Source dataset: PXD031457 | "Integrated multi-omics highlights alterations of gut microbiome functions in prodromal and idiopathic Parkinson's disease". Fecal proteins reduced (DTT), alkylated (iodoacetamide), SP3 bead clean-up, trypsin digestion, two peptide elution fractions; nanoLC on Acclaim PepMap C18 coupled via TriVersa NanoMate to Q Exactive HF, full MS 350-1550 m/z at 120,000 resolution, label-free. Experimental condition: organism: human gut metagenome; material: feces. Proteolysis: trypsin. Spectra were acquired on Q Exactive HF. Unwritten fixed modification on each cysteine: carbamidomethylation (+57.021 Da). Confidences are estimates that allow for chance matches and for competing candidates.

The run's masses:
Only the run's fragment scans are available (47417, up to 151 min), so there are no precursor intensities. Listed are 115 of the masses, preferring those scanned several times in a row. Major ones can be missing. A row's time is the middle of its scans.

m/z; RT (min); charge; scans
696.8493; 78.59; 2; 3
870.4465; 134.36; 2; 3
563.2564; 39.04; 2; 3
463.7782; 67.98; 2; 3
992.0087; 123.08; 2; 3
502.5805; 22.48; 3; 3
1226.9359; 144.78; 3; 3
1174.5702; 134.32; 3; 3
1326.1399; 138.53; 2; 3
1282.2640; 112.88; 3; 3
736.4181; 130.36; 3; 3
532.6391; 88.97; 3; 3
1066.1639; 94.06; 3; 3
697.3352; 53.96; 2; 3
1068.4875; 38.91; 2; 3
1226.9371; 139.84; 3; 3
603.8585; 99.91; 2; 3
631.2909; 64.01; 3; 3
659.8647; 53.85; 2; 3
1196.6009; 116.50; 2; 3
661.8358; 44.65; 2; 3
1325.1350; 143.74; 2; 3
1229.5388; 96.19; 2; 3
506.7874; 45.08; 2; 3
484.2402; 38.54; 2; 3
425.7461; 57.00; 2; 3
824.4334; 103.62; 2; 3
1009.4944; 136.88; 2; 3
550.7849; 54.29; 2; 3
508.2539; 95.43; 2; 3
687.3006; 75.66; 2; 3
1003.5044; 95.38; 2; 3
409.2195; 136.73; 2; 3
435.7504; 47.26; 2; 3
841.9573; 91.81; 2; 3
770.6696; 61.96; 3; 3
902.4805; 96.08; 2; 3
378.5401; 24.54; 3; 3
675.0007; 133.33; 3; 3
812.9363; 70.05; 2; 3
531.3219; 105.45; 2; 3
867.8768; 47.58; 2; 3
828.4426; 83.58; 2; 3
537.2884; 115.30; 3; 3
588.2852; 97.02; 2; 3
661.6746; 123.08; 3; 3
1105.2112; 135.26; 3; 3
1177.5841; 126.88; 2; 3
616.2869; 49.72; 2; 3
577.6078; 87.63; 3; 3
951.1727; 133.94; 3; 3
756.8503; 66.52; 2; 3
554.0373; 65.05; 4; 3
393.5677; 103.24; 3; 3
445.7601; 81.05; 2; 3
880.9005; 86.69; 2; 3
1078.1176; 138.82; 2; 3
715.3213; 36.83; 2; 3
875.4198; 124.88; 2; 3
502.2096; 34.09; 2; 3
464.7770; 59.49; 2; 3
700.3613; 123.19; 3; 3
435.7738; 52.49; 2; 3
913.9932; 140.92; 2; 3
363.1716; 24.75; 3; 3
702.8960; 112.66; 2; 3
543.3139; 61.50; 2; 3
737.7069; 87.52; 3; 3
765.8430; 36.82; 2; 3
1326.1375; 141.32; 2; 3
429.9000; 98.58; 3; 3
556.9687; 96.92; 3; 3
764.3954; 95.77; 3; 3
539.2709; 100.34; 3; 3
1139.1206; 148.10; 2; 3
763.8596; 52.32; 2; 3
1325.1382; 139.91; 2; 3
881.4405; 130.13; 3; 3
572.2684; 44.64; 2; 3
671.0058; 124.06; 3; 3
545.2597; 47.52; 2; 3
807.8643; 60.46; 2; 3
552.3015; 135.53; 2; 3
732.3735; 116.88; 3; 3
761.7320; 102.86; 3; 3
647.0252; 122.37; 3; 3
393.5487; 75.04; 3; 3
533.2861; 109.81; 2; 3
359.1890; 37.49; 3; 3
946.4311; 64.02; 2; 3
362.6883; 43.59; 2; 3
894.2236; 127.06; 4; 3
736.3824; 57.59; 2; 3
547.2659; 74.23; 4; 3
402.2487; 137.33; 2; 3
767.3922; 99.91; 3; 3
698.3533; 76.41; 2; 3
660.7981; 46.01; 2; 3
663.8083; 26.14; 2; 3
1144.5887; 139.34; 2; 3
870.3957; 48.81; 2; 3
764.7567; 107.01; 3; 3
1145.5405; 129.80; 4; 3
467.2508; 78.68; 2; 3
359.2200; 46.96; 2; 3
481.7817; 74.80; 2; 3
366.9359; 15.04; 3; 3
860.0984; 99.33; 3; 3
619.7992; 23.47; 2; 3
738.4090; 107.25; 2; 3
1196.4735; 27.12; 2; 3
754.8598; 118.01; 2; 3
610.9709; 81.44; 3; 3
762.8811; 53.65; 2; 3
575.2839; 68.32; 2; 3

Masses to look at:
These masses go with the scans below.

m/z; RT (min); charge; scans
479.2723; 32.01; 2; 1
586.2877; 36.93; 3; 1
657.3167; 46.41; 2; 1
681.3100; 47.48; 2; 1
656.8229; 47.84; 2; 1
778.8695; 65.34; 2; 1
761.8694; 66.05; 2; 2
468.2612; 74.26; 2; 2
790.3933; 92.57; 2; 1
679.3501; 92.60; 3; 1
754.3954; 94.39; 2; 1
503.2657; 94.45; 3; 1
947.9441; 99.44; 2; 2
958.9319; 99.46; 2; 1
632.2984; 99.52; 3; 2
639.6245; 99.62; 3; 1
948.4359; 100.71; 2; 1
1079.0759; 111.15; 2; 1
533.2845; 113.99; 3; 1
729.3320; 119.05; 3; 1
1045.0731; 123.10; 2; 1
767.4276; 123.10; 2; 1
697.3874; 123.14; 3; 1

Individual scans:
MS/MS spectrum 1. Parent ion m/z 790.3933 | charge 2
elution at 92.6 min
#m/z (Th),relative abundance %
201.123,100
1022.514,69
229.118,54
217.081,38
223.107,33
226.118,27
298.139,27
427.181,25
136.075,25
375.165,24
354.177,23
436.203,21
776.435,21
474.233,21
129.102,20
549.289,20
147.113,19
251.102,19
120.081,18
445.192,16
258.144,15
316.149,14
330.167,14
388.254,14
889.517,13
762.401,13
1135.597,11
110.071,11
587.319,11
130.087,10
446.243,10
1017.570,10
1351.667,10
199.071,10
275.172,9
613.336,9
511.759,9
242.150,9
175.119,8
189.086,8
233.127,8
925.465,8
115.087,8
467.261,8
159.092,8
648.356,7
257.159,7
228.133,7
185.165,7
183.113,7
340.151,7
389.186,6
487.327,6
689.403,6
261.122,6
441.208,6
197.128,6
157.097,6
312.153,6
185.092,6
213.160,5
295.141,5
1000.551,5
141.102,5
First choice: DISELPYNVLSSDK [0.99]
Peak annotations: 147.113 (y1), 436.203 (y4), 549.289 (y5), 648.356 (y6), 762.401 (y7), 925.465 (y8), 1022.514 (y9), 511.759 (y9++), 1135.597 (y10), 1351.667 (y12), 229.118 (b2), 316.149 (b3), 445.192 (b4), 129.102 (y1-H2O), 130.087 (y1-NH3), 298.139 (b3-H2O), 427.181 (b4-H2O), 201.123 (a2), 185.165 (internal VL-CO), 189.086 (internal SE-CO), 199.071 (internal SE-H2O), 213.160 (internal VL), 217.081 (internal SE), 233.127 (internal PY-CO), 261.122 (internal PY), 312.153 (internal ISE-H2O), 330.167 (internal ISE), 375.165 (internal PYN), 474.233 (internal PYNV), 587.319 (internal PYNVL), 136.075 (immonium Y)
Probably mixed in: SYSPQQISAMVLQK (2+), giving 251.102 (b2), 275.172 (y2), 388.254 (y3), 487.327 (y4), 689.403 (y6), 776.435 (y7), 889.517 (y8), 1017.570 (y9)

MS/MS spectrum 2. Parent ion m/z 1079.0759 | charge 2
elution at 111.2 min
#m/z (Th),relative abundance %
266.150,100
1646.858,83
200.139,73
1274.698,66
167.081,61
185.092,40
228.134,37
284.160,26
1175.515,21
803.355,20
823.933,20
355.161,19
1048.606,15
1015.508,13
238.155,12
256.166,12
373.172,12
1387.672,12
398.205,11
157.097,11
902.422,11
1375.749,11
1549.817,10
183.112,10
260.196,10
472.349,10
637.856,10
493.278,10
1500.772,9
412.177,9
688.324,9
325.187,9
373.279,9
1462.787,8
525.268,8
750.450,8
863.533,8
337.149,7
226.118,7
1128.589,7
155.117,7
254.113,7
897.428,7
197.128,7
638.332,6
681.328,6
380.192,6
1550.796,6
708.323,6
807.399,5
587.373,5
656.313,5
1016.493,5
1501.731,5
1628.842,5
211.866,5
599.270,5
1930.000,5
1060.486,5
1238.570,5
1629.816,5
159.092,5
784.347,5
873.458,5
First choice: NIPSVPSSTPEGQLYDVLIK [0.99]
Peak annotations: 260.196 (y2), 373.279 (y3), 472.349 (y4), 587.373 (y5), 750.450 (y6), 863.533 (y7), 1048.606 (y9), 1274.698 (y11), 637.856 (y11++), 1375.749 (y12), 1462.787 (y13), 1549.817 (y14), 1646.858 (y15), 823.933 (y15++), 873.458 (y16++), 1930.000 (y18), 228.134 (b2), 325.187 (b3), 1628.842 (y15-H2O), 1629.816 (y15-NH3), 493.278 (b5-H2O), 200.139 (a2), 157.097 (internal PS-CO), 167.081 (internal PS-H2O), 185.092 (internal PS), 197.128 (internal VP), 266.150 (internal PSV-H2O), 284.160 (internal PSV), 373.172 (internal PSST), 525.268 (internal PEGQL), 599.270 (internal PSSTPE), 688.324 (internal PEGQLY)

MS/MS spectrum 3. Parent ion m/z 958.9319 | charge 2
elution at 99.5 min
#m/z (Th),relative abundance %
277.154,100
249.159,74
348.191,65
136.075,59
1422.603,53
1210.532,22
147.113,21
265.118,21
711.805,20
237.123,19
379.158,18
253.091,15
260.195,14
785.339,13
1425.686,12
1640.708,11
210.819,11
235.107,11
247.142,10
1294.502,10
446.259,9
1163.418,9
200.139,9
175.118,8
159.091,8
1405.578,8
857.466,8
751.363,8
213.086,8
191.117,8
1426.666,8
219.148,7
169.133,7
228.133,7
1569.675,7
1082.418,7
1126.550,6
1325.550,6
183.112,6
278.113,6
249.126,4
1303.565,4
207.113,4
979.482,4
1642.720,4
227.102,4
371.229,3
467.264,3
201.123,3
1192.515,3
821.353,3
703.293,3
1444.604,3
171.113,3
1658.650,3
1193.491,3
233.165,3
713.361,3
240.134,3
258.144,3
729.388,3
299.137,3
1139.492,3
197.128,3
First choice: IYAFPDANNCPWGELK + a sodium ion in place of a proton (+21.982 Da) (site open) [0.90]
Peak annotations: 147.113 (y1), 260.195 (y2), 751.363 (y6), 1139.492 (y9), 1210.532 (y10), 1325.550 (y11), 1422.603 (y12), 711.805 (y12++), 1569.675 (y13), 785.339 (y13++), 1640.708 (y14), 277.154 (b2), 348.191 (b3), 1192.515 (y10-H2O), 1193.491 (y10-NH3), 1405.578 (y12-NH3), 703.293 (y12-NH3++), 249.159 (a2), 207.113 (internal YA-CO), 213.086 (internal PD), 235.107 (internal YA), 136.075 (immonium Y), 159.091 (immonium W)

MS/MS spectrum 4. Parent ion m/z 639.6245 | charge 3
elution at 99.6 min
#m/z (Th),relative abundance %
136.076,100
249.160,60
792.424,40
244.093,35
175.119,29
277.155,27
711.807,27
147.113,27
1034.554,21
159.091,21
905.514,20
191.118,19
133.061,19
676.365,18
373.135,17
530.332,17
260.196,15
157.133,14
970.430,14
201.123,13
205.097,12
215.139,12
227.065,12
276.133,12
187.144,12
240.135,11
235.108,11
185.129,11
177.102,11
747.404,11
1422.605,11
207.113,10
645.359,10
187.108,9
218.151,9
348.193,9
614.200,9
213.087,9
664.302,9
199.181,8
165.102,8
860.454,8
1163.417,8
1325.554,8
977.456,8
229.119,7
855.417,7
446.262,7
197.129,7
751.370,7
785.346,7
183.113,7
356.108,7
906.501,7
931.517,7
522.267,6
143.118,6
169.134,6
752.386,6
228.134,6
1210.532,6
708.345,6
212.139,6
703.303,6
Same neutral mass as scan 3, in a different charge state and at about the same time. Shared peaks include scan 3's y1, y2, y6, y10, y11, y12, y12++ and y13++.
First choice: IYAFPDANNCPWGELK, carrying a sodium ion in place of a proton (+21.982 Da) at an undetermined site [0.90]
Peak annotations: 147.113 (y1), 260.196 (y2), 751.370 (y6), 1210.532 (y10), 1325.554 (y11), 1422.605 (y12), 711.807 (y12++), 785.346 (y13++), 277.155 (b2), 348.193 (b3), 703.303 (y12-NH3++), 249.160 (a2), 136.076 (immonium Y), 159.091 (immonium W)

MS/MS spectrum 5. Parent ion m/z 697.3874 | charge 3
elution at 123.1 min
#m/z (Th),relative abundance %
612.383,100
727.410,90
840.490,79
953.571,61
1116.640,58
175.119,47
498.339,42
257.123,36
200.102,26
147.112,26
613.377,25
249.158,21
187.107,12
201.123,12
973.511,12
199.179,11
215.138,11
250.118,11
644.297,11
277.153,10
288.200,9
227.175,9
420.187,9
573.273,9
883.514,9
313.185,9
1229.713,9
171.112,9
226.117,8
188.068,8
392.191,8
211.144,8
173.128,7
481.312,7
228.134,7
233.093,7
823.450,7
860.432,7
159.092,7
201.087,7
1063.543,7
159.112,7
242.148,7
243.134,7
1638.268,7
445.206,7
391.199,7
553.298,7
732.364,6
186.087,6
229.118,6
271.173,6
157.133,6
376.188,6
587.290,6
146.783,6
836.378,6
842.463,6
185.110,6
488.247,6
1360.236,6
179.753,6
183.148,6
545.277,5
First choice: AANYLGAAQLYLLDNPLLR as its M+1 isotope [0.99]
Peak annotations: 175.119 (y1), 288.200 (y2), 498.339 (y4), 612.383 (y5), 727.410 (y6), 840.490 (y7), 953.571 (y8), 1116.640 (y9), 1229.713 (y10), 257.123 (b3), 420.187 (b4), 732.364 (b8), 860.432 (b9), 973.511 (b10), 271.173 (y2-NH3), 481.312 (y4-NH3), 573.273 (b6-NH3), 644.297 (b7-NH3), 392.191 (a4), 171.112 (internal LG), 183.148 (internal PL-CO), 186.087 (internal AN), 199.179 (internal LL-CO), 200.102 (internal AQ), 201.123 (internal LD-CO), 211.144 (internal PL), 227.175 (internal LL), 229.118 (internal LD), 242.148 (internal QL), 249.158 (internal YL-CO), 277.153 (internal YL), 313.185 (internal AQL), 391.199 (internal NYL)

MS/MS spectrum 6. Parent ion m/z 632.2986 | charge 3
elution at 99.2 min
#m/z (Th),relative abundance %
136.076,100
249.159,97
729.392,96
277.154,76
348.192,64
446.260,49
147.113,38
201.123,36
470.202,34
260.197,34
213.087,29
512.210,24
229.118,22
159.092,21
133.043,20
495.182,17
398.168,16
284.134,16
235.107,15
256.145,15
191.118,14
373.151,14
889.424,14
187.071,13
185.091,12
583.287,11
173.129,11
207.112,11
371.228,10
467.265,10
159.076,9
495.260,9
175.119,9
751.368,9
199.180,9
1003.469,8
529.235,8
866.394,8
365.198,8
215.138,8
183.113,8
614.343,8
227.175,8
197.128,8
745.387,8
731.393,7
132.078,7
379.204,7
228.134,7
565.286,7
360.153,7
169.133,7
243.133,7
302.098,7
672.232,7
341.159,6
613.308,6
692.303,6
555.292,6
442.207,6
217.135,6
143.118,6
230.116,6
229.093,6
Relative to scan 3, this peptide measures about 21.98 Da lighter. Shared peaks include scan 3's b2, b3, y1 and y2. Moved by the same mass: scan 3's y6 to 729.392.
First choice: IYAFPDANNCPWGELK [0.99]
Peak annotations: 147.113 (y1), 260.197 (y2), 446.260 (y4), 729.392 (y6), 365.198 (y6++), 889.424 (y7), 1003.469 (y8), 277.154 (b2), 348.192 (b3), 495.260 (b4), 371.228 (y3-H2O), 692.303 (y12-NH3++), 249.159 (a2), 467.265 (a4), 159.076 (internal DA-CO), 185.091 (internal PD-CO), 187.071 (internal DA), 207.112 (internal YA-CO), 213.087 (internal PD), 215.138 (internal EL-CO), 229.093 (internal NN), 235.107 (internal YA), 243.133 (internal EL), 341.159 (internal PWG), 360.153 (internal FPD), 373.151 (internal WGE), 398.168 (internal PDAN), 470.202 (internal PWGE), 512.210 (internal PDANN), 583.287 (internal PWGEL), 133.043 (immonium C(cam)), 136.076 (immonium Y), 159.092 (immonium W)

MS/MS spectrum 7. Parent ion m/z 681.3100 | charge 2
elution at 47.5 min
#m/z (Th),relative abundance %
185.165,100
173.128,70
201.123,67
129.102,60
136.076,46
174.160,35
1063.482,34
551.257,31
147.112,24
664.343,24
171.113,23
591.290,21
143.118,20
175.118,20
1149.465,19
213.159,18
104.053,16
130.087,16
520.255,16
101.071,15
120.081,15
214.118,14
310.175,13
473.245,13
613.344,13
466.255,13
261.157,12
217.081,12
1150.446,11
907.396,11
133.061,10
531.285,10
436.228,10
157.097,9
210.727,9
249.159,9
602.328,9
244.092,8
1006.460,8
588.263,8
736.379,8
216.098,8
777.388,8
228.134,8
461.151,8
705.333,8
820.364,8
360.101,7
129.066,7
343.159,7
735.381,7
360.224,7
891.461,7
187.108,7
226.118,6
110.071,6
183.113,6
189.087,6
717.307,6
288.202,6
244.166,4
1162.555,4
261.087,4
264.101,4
First choice: VIDTTDEDYYK [0.99]
Peak annotations: 147.112 (y1), 310.175 (y2), 473.245 (y3), 588.263 (y4), 717.307 (y5), 1149.465 (y9), 213.159 (b2), 129.102 (y1-H2O), 130.087 (y1-NH3), 185.165 (a2), 360.101 (internal DED), 461.151 (internal TDED), 136.076 (immonium Y)

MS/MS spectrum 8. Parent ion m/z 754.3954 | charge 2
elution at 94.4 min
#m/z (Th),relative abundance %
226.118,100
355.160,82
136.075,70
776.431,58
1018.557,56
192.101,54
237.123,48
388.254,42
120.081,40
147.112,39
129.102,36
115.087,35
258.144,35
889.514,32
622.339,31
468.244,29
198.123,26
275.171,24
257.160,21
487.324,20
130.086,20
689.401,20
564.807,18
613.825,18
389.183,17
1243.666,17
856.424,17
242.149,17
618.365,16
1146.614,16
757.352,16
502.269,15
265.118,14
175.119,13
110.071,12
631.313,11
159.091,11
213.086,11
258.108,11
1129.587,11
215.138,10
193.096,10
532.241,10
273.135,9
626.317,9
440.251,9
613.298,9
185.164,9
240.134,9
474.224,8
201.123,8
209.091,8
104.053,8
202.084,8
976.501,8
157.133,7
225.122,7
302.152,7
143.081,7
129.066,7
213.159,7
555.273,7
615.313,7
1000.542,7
First choice: YTPQEISAMVLQK [0.99]
Peak annotations: 147.112 (y1), 275.171 (y2), 388.254 (y3), 487.324 (y4), 618.365 (y5), 689.401 (y6), 776.431 (y7), 889.514 (y8), 1018.557 (y9), 1146.614 (y10), 1243.666 (y11), 622.339 (y11++), 265.118 (b2), 129.102 (y1-H2O), 130.086 (y1-NH3), 257.160 (y2-H2O), 258.144 (y2-NH3), 1000.542 (y9-H2O), 1129.587 (y10-NH3), 564.807 (y10-H2O++), 613.825 (y11-NH3++), 237.123 (a2), 185.164 (internal VL-CO), 198.123 (internal PQ-CO), 201.123 (internal IS), 213.159 (internal VL), 226.118 (internal PQ), 242.149 (internal LQ), 258.108 (internal QE), 302.152 (internal AMV), 355.160 (internal PQE), 389.183 (internal SAMV), 468.244 (internal PQEI), 555.273 (internal PQEIS), 626.317 (internal PQEISA), 104.053 (immonium M), 136.075 (immonium Y)

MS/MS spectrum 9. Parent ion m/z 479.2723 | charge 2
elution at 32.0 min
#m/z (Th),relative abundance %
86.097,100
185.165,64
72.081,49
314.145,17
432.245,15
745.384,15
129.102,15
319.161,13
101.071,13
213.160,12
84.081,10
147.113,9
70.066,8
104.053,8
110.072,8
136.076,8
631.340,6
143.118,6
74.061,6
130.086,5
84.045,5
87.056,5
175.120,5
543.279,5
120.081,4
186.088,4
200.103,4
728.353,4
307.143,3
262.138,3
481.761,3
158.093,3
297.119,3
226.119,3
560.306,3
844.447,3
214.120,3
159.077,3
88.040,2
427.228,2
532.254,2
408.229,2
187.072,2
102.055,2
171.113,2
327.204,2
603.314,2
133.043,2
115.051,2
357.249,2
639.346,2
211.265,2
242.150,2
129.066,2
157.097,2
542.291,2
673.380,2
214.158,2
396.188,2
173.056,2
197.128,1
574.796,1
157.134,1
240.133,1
First choice: LVNAQIGDK [0.99]
Peak annotations: 147.113 (y1), 262.138 (y2), 319.161 (y3), 432.245 (y4), 560.306 (y5), 631.340 (y6), 745.384 (y7), 844.447 (y8), 213.160 (b2), 327.204 (b3), 129.102 (y1-H2O), 130.086 (y1-NH3), 542.291 (y5-H2O), 543.279 (y5-NH3), 728.353 (y7-NH3), 185.165 (a2), 143.118 (internal IG-CO), 158.093 (internal NA-CO), 171.113 (internal IG), 173.056 (internal GD), 186.088 (internal NA), 200.103 (internal AQ), 214.120 (internal VN), 242.150 (internal QI), 314.145 (internal NAQ), 427.228 (internal NAQI), 72.081 (immonium V), 84.045 (immonium Q-NH3), 84.081 (immonium K-NH3), 86.097 (immonium L/I), 87.056 (immonium N), 88.040 (immonium D), 101.071 (immonium Q)

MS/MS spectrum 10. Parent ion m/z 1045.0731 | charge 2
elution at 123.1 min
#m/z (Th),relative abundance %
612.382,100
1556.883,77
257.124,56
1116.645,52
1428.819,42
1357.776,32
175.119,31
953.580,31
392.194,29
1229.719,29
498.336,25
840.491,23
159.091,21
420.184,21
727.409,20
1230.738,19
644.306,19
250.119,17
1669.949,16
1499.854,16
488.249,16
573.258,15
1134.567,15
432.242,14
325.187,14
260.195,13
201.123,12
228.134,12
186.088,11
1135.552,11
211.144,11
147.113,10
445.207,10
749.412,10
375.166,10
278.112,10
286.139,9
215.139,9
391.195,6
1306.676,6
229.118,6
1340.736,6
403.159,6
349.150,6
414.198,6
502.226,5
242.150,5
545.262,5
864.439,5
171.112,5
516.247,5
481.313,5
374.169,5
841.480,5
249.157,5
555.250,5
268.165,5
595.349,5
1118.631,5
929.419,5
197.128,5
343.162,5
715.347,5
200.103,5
First choice: AANYLGAAQLYLLDNPLLR [0.99]
Peak annotations: 175.119 (y1), 498.336 (y4), 612.382 (y5), 727.409 (y6), 840.491 (y7), 953.580 (y8), 1116.645 (y9), 1229.719 (y10), 1357.776 (y11), 1428.819 (y12), 1499.854 (y13), 1556.883 (y14), 1669.949 (y15), 257.124 (b3), 420.184 (b4), 481.313 (y4-NH3), 595.349 (y5-NH3), 1340.736 (y11-NH3), 403.159 (b4-NH3), 516.247 (b5-NH3), 573.258 (b6-NH3), 644.306 (b7-NH3), 715.347 (b8-NH3), 392.194 (a4), 171.112 (internal LG), 186.088 (internal AN), 200.103 (internal AQ), 201.123 (internal LD-CO), 211.144 (internal PL), 229.118 (internal LD), 242.150 (internal QL), 250.119 (internal NY-CO), 278.112 (internal NY), 325.187 (internal NPL), 343.162 (internal LDN), 349.150 (internal ANY), 391.195 (internal NYL)

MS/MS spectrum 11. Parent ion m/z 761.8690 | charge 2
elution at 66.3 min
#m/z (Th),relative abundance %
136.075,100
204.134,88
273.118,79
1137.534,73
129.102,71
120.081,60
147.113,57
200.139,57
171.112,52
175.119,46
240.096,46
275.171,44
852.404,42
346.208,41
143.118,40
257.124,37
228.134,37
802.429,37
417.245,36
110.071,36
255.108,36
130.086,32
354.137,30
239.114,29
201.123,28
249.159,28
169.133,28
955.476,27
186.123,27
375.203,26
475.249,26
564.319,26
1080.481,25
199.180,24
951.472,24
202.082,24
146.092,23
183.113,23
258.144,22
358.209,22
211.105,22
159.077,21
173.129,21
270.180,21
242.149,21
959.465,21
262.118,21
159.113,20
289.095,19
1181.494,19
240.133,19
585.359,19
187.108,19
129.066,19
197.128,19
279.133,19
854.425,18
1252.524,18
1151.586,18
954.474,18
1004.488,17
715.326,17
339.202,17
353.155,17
First choice: ASNIGEVCQFAAAGK [0.99]
Peak annotations: 147.113 (y1), 204.134 (y2), 275.171 (y3), 346.208 (y4), 417.245 (y5), 852.404 (y8), 951.472 (y9), 1137.534 (y11), 159.077 (b2), 273.118 (b3), 129.102 (y1-H2O), 130.086 (y1-NH3), 186.123 (y2-H2O), 187.108 (y2-NH3), 258.144 (y3-NH3), 255.108 (b3-H2O), 120.081 (immonium F)

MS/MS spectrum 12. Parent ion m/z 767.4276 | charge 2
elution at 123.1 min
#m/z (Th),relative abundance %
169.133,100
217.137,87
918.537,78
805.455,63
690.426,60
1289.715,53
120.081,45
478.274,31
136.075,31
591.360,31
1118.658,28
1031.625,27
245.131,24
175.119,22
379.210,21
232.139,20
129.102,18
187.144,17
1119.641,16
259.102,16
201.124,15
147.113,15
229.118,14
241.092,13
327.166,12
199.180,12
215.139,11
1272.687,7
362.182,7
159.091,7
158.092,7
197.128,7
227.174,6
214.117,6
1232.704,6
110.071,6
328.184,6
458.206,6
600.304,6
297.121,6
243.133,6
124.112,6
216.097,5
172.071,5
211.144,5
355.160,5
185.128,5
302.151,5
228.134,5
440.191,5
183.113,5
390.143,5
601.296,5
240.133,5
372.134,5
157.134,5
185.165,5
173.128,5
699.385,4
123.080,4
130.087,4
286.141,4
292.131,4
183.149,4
First choice: LMGNSLLDVIVFGR [0.99]
Peak annotations: 175.119 (y1), 232.139 (y2), 379.210 (y3), 478.274 (y4), 591.360 (y5), 690.426 (y6), 805.455 (y7), 918.537 (y8), 1031.625 (y9), 1118.658 (y10), 1232.704 (y11), 1289.715 (y12), 245.131 (b2), 302.151 (b3), 158.092 (y1-NH3), 362.182 (y3-NH3), 1272.687 (y12-NH3), 217.137 (a2), 172.071 (internal GN), 173.128 (internal SL-CO), 183.113 (internal SL-H2O), 199.180 (internal LL-CO), 201.124 (internal SL), 227.174 (internal LL), 229.118 (internal LD), 241.092 (internal GNS-H2O), 259.102 (internal GNS), 328.184 (internal LDV), 390.143 (internal MGNS), 120.081 (immonium F)

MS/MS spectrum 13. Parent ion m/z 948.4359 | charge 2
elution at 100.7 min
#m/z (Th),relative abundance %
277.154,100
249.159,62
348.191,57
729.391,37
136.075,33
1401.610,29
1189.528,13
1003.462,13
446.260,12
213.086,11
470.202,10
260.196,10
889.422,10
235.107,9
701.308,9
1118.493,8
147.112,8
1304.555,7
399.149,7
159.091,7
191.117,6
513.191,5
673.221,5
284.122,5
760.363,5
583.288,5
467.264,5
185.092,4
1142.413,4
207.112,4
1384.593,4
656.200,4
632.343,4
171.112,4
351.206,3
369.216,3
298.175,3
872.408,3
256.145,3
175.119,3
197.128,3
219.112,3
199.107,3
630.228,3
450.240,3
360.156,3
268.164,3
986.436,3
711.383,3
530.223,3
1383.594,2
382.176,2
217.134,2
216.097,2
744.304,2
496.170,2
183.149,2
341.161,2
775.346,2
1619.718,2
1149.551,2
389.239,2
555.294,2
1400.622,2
Against scan 6, this peptide measures about 0.98 Da heavier. Shared peaks include scan 6's b2, b3, y1, y2, y4, y6, y7 and y8.
First choice: IYAFPDAN[+0.9840]NCPWGELK [0.99]
Peak annotations: 147.112 (y1), 260.196 (y2), 389.239 (y3), 446.260 (y4), 632.343 (y5), 729.391 (y6), 889.422 (y7), 1003.462 (y8), 1118.493 (y9), 1189.528 (y10), 1304.555 (y11), 1401.610 (y12), 701.308 (y12++), 1619.718 (y14), 277.154 (b2), 348.191 (b3), 711.383 (y6-H2O), 986.436 (y8-NH3), 1383.594 (y12-H2O), 1384.593 (y12-NH3), 760.363 (b7-H2O), 249.159 (a2), 185.092 (internal PD-CO), 191.117 (internal AF-CO), 207.112 (internal YA-CO), 213.086 (internal PD), 219.112 (internal AF), 235.107 (internal YA), 284.122 (internal PDA), 341.161 (internal PWG), 360.156 (internal FPD), 382.176 (internal YAF), 399.149 (internal PDAN[+0.9840]), 470.202 (internal PWGE), 513.191 (internal PDAN[+0.9840]N), 583.288 (internal PWGEL), 673.221 (internal PDAN[+0.9840]NC), 136.075 (immonium Y), 159.091 (immonium W)

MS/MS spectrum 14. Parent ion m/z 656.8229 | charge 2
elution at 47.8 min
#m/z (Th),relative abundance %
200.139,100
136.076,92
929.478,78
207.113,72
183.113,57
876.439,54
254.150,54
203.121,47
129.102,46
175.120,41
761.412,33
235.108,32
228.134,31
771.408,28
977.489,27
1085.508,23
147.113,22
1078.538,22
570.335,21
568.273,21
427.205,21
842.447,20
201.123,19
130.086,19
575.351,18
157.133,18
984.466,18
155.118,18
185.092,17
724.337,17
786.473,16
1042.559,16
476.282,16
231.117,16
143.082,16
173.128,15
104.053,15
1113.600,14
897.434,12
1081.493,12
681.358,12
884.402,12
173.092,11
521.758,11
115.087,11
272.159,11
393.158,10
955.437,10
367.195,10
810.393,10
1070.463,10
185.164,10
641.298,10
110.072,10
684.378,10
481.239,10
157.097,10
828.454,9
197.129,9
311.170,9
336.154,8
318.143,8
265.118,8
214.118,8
First choice: NLTSSELSNGYK [0.99]
Peak annotations: 147.113 (y1), 367.195 (y3), 481.239 (y4), 568.273 (y5), 681.358 (y6), 810.393 (y7), 897.434 (y8), 984.466 (y9), 1085.508 (y10), 228.134 (b2), 129.102 (y1-H2O), 130.086 (y1-NH3), 311.170 (b3-H2O), 200.139 (a2), 136.076 (immonium Y)

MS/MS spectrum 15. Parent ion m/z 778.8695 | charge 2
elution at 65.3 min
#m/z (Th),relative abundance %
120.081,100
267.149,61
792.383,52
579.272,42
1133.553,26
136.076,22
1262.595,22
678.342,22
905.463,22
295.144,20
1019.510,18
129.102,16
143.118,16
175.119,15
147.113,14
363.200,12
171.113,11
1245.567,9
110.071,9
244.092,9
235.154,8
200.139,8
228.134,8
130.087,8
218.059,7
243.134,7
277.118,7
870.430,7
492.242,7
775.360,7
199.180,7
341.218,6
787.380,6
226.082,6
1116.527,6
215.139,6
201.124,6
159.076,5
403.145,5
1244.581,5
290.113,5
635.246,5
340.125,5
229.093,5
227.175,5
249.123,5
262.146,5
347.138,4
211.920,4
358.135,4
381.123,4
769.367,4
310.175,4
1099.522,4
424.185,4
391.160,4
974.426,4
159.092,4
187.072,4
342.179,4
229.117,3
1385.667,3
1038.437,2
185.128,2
First choice: FFENNLNVSETSR [0.99]
Peak annotations: 175.119 (y1), 363.200 (y3), 492.242 (y4), 579.272 (y5), 678.342 (y6), 792.383 (y7), 905.463 (y8), 1019.510 (y9), 1133.553 (y10), 1262.595 (y11), 295.144 (b2), 424.185 (b3), 775.360 (y7-NH3), 1116.527 (y10-NH3), 1244.581 (y11-H2O), 1245.567 (y11-NH3), 635.246 (b5-NH3), 267.149 (a2), 200.139 (internal NL-CO), 226.082 (internal EN-H2O), 228.134 (internal NL), 229.093 (internal NN), 244.092 (internal EN), 249.123 (internal FE-CO), 277.118 (internal FE), 340.125 (internal ENN-H2O), 342.179 (internal NNL), 358.135 (internal ENN), 391.160 (internal FEN), 120.081 (immonium F)

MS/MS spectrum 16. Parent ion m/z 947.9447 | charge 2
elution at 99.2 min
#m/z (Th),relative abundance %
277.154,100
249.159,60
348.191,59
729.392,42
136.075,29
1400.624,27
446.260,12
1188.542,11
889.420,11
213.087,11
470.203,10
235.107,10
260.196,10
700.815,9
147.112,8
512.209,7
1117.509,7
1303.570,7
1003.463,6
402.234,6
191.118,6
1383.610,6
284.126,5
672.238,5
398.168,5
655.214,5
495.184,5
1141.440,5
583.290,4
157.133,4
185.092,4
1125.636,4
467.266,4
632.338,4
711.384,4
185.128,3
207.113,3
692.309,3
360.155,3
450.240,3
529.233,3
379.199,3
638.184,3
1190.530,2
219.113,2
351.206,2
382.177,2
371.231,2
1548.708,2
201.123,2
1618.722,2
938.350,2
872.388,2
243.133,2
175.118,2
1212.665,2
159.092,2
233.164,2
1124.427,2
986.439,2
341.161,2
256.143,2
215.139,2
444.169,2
Same neutral mass as scan 6, in a different charge state and at about the same time. Recurring here: scan 6's b2, b3, y1, y2, y4, y6, y7 and y8.
First choice: IYAFPDANNCPWGELK [0.99]
Peak annotations: 147.112 (y1), 260.196 (y2), 446.260 (y4), 632.338 (y5), 729.392 (y6), 889.420 (y7), 1003.463 (y8), 1117.509 (y9), 1188.542 (y10), 1303.570 (y11), 1400.624 (y12), 700.815 (y12++), 1618.722 (y14), 277.154 (b2), 348.191 (b3), 371.231 (y3-H2O), 711.384 (y6-H2O), 872.388 (y7-NH3), 986.439 (y8-NH3), 249.159 (a2), 185.092 (internal PD-CO), 191.118 (internal AF-CO), 207.113 (internal YA-CO), 213.087 (internal PD), 215.139 (internal EL-CO), 219.113 (internal AF), 235.107 (internal YA), 243.133 (internal EL), 341.161 (internal PWG), 360.155 (internal FPD), 382.177 (internal YAF), 398.168 (internal PDAN), 444.169 (internal CPW), 470.203 (internal PWGE), 512.209 (internal PDANN), 583.290 (internal PWGEL), 672.238 (internal PDANNC), 136.075 (immonium Y), 159.092 (immonium W)

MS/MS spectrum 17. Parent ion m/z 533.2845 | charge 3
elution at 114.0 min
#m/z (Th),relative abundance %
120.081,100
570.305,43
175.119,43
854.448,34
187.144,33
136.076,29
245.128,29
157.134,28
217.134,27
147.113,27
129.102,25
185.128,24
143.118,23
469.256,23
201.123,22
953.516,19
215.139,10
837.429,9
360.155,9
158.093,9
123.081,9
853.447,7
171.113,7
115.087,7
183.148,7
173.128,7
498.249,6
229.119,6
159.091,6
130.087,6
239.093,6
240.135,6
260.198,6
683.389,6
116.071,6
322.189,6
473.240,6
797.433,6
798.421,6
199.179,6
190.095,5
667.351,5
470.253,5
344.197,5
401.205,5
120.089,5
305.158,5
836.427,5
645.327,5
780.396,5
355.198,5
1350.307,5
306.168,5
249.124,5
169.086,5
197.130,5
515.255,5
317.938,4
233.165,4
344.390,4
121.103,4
First choice: IATDPFVGNLTFFR [0.99]
Peak annotations: 175.119 (y1), 322.189 (y2), 469.256 (y3), 570.305 (y4), 683.389 (y5), 797.433 (y6), 854.448 (y7), 953.516 (y8), 185.128 (b2), 401.205 (b4), 498.249 (b5), 645.327 (b6), 158.093 (y1-NH3), 305.158 (y2-NH3), 780.396 (y6-NH3), 837.429 (y7-NH3), 157.134 (a2), 187.144 (internal LT-CO), 197.130 (internal LT-H2O), 215.139 (internal LT), 217.134 (internal PF-CO), 245.128 (internal PF), 249.124 (internal TF), 344.197 (internal PFV), 360.155 (internal DPF), 120.081 (immonium F)

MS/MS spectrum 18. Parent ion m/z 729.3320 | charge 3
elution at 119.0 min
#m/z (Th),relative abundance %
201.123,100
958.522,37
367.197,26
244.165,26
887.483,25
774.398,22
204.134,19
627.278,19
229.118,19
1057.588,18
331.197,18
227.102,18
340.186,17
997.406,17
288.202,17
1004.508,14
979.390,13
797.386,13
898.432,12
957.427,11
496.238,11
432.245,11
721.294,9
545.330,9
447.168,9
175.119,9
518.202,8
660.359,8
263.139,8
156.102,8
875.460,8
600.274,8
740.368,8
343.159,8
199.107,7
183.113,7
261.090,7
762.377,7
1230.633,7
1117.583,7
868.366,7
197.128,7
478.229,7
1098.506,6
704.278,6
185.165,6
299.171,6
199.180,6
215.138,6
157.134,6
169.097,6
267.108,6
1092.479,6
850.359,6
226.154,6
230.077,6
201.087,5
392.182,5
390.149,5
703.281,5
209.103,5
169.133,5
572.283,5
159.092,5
First choice: DIYDLAHEMAETGLMEYGK [0.99]
Peak annotations: 204.134 (y2), 367.197 (y3), 496.238 (y4), 627.278 (y5), 740.368 (y6), 797.386 (y7), 898.432 (y8), 1098.506 (y10), 229.118 (b2), 392.182 (b3), 957.427 (b8), 478.229 (y4-H2O), 201.123 (a2)

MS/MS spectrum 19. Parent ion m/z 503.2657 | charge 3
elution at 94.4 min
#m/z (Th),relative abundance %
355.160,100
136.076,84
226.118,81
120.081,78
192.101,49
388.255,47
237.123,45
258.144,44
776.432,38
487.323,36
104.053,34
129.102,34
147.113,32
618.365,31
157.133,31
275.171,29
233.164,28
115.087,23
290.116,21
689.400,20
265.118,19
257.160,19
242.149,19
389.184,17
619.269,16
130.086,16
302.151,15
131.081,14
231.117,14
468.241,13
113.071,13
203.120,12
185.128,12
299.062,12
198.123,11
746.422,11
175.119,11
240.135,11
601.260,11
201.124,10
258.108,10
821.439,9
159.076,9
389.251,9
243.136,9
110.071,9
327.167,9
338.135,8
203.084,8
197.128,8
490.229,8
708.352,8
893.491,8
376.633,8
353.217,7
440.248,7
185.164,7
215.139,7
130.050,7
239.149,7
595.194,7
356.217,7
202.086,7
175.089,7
Same neutral mass as scan 8, in a different charge state and at about the same time. The peaks in common include scan 8's b2, y1, y2, y3, y4, y5, y6 and y7.
First choice: YTPQEISAMVLQK [0.99]
Peak annotations: 147.113 (y1), 275.171 (y2), 388.255 (y3), 487.323 (y4), 618.365 (y5), 689.400 (y6), 776.432 (y7), 265.118 (b2), 490.229 (b4), 619.269 (b5), 129.102 (y1-H2O), 130.086 (y1-NH3), 257.160 (y2-H2O), 258.144 (y2-NH3), 601.260 (b5-H2O), 237.123 (a2), 290.116 (internal SAM), 302.151 (internal AMV), 327.167 (internal TPQ), 355.160 (internal PQE), 389.184 (internal SAMV), 468.241 (internal PQEI), 104.053 (immonium M), 136.076 (immonium Y)

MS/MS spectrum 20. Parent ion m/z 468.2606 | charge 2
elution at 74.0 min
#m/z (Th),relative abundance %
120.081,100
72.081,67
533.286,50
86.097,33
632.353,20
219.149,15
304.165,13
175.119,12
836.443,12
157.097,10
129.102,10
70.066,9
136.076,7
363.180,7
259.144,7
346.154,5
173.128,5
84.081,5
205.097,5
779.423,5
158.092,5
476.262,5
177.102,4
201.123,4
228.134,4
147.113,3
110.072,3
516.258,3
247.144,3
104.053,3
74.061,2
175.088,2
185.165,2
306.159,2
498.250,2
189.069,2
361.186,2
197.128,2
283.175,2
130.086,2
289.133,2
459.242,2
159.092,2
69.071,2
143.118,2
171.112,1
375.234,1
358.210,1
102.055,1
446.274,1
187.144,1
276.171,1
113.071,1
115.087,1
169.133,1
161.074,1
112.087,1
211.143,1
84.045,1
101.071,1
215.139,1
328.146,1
First choice: VGFVGLGMR [0.99]
Peak annotations: 175.119 (y1), 306.159 (y2), 363.180 (y3), 476.262 (y4), 533.286 (y5), 632.353 (y6), 779.423 (y7), 836.443 (y8), 157.097 (b2), 304.165 (b3), 158.092 (y1-NH3), 289.133 (y2-NH3), 346.154 (y3-NH3), 459.242 (y4-NH3), 516.258 (y5-NH3), 129.102 (a2), 276.171 (a3), 143.118 (internal GL-CO), 161.074 (internal GM-CO), 171.112 (internal GL), 177.102 (internal GF-CO), 189.069 (internal GM), 205.097 (internal GF), 219.149 (internal FV-CO), 228.134 (internal GLG), 247.144 (internal FV), 361.186 (internal GFVG), 72.081 (immonium V), 86.097 (immonium L/I), 104.053 (immonium M), 112.087 (immonium R-NH3), 120.081 (immonium F)

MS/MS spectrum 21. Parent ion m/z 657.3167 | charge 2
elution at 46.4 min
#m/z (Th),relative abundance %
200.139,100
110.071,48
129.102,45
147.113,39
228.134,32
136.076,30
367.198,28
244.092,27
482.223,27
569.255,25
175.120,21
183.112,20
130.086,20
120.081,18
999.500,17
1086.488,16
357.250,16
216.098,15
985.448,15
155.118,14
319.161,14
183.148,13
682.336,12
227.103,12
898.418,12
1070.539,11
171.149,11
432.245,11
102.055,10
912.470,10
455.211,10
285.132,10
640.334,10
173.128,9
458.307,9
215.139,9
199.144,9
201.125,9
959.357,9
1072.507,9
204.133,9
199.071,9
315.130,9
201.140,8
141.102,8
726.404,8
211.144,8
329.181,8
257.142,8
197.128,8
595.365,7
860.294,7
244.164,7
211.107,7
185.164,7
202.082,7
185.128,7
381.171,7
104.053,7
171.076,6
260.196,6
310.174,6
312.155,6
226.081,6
Relative to scan 14, the neutral mass is about 0.99 Da heavier. Recurring here: scan 14's b2, y1 and y3. Shifted by that mass: scan 14's y4 to 482.223, y5 to 569.255, y6 to 682.336, y8 to 898.418, y9 to 985.448.
First choice: NLTSSELSN[+0.9840]GYK [0.99]
Peak annotations: 147.113 (y1), 310.174 (y2), 367.198 (y3), 482.223 (y4), 569.255 (y5), 682.336 (y6), 898.418 (y8), 985.448 (y9), 1086.488 (y10), 228.134 (b2), 329.181 (b3), 129.102 (y1-H2O), 130.086 (y1-NH3), 211.107 (b2-NH3), 312.155 (b3-NH3), 200.139 (a2), 102.055 (immonium E), 136.076 (immonium Y)

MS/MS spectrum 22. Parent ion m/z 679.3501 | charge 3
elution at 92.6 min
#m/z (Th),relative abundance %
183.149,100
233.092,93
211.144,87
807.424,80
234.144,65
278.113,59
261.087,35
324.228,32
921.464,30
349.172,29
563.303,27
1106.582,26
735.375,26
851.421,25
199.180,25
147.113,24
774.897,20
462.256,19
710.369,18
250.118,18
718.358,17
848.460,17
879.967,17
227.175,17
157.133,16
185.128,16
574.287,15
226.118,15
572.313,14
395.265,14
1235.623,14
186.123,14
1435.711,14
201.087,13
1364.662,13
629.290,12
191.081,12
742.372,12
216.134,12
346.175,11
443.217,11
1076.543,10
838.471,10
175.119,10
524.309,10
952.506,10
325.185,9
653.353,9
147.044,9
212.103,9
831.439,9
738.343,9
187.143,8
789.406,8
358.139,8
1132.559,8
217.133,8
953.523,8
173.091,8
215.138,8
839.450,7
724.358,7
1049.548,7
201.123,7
First choice: YNPLLAEEGKNPFTLDSK [0.99]
Peak annotations: 147.113 (y1), 234.144 (y2), 349.172 (y3), 462.256 (y4), 563.303 (y5), 710.369 (y6), 807.424 (y7), 921.464 (y8), 1106.582 (y10), 1235.623 (y11), 1364.662 (y12), 1435.711 (y13), 718.358 (y13++), 774.897 (y14++), 831.439 (y15++), 879.967 (y16++), 278.113 (b2), 216.134 (y2-H2O), 789.406 (y7-H2O), 261.087 (b2-NH3), 358.139 (b3-NH3), 250.118 (a2), 157.133 (internal LA-CO), 173.091 (internal AE-CO), 183.149 (internal PL-CO), 185.128 (internal LA), 186.123 (internal GK), 187.143 (internal TL-CO), 199.180 (internal LL-CO), 201.087 (internal AE), 211.144 (internal PL), 212.103 (internal NP), 215.138 (internal TL), 227.175 (internal LL), 324.228 (internal PLL), 325.185 (internal NPL), 346.175 (internal PFT), 395.265 (internal PLLA), 524.309 (internal PLLAE), 574.287 (internal PFTLD), 653.353 (internal PLLAEE)

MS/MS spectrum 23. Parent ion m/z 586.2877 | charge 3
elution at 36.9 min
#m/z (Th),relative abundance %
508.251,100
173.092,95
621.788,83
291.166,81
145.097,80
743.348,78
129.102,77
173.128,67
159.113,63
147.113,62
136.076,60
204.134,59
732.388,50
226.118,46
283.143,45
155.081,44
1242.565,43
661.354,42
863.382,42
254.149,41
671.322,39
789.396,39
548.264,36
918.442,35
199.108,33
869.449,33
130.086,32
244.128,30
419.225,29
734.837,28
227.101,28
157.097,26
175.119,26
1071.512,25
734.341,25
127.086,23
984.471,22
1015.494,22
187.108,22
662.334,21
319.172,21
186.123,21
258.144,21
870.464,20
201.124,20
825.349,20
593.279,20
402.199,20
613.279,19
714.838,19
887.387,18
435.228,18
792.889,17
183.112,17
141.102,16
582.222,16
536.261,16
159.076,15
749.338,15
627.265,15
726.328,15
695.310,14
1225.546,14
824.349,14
First choice: ATVGSVGNSDHALEQSGK [0.99]
Peak annotations: 147.113 (y1), 204.134 (y2), 291.166 (y3), 419.225 (y4), 548.264 (y5), 661.354 (y6), 732.388 (y7), 869.449 (y8), 435.228 (y8++), 984.471 (y9), 1071.512 (y10), 536.261 (y10++), 593.279 (y11++), 1242.565 (y12), 621.788 (y12++), 671.322 (y13++), 714.838 (y14++), 743.348 (y15++), 792.889 (y16++), 173.092 (b2), 129.102 (y1-H2O), 130.086 (y1-NH3), 186.123 (y2-H2O), 187.108 (y2-NH3), 402.199 (y4-NH3), 1225.546 (y12-NH3), 613.279 (y12-NH3++), 734.341 (y15-H2O++), 734.837 (y15-NH3++), 155.081 (b2-H2O), 254.149 (b3-H2O), 145.097 (a2), 157.097 (internal VG), 173.128 (internal TV-CO), 183.112 (internal TV-H2O), 201.124 (internal TV), 226.118 (internal VGS-H2O), 244.128 (internal VGS), 258.144 (internal TVG)

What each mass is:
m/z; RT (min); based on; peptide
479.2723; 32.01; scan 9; LVNAQIGDK
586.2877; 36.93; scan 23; ATVGSVGNSDHALEQSGK
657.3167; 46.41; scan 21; NLTSSELSN[+0.9840]GYK
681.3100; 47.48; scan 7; VIDTTDEDYYK
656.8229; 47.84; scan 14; NLTSSELSNGYK
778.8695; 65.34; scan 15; FFENNLNVSETSR
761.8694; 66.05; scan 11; ASNIGEVCQFAAAGK
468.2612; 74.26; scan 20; VGFVGLGMR
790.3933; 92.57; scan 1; DISELPYNVLSSDK
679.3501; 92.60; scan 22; YNPLLAEEGKNPFTLDSK
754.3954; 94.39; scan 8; YTPQEISAMVLQK
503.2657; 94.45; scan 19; YTPQEISAMVLQK
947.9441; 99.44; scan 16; IYAFPDANNCPWGELK
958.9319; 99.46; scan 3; IYAFPDANNCPWGELK with a sodium ion in place of a proton (+21.982 Da) (unlocalised)
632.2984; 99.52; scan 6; IYAFPDANNCPWGELK
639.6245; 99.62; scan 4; IYAFPDANNCPWGELK, carrying a sodium ion in place of a proton (+21.982 Da) at an undetermined site
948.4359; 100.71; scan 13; IYAFPDAN[+0.9840]NCPWGELK
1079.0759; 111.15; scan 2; NIPSVPSSTPEGQLYDVLIK
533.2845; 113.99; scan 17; IATDPFVGNLTFFR
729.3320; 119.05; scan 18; DIYDLAHEMAETGLMEYGK
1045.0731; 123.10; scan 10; AANYLGAAQLYLLDNPLLR
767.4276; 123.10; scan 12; LMGNSLLDVIVFGR
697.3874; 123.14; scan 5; AANYLGAAQLYLLDNPLLR as its M+1 isotope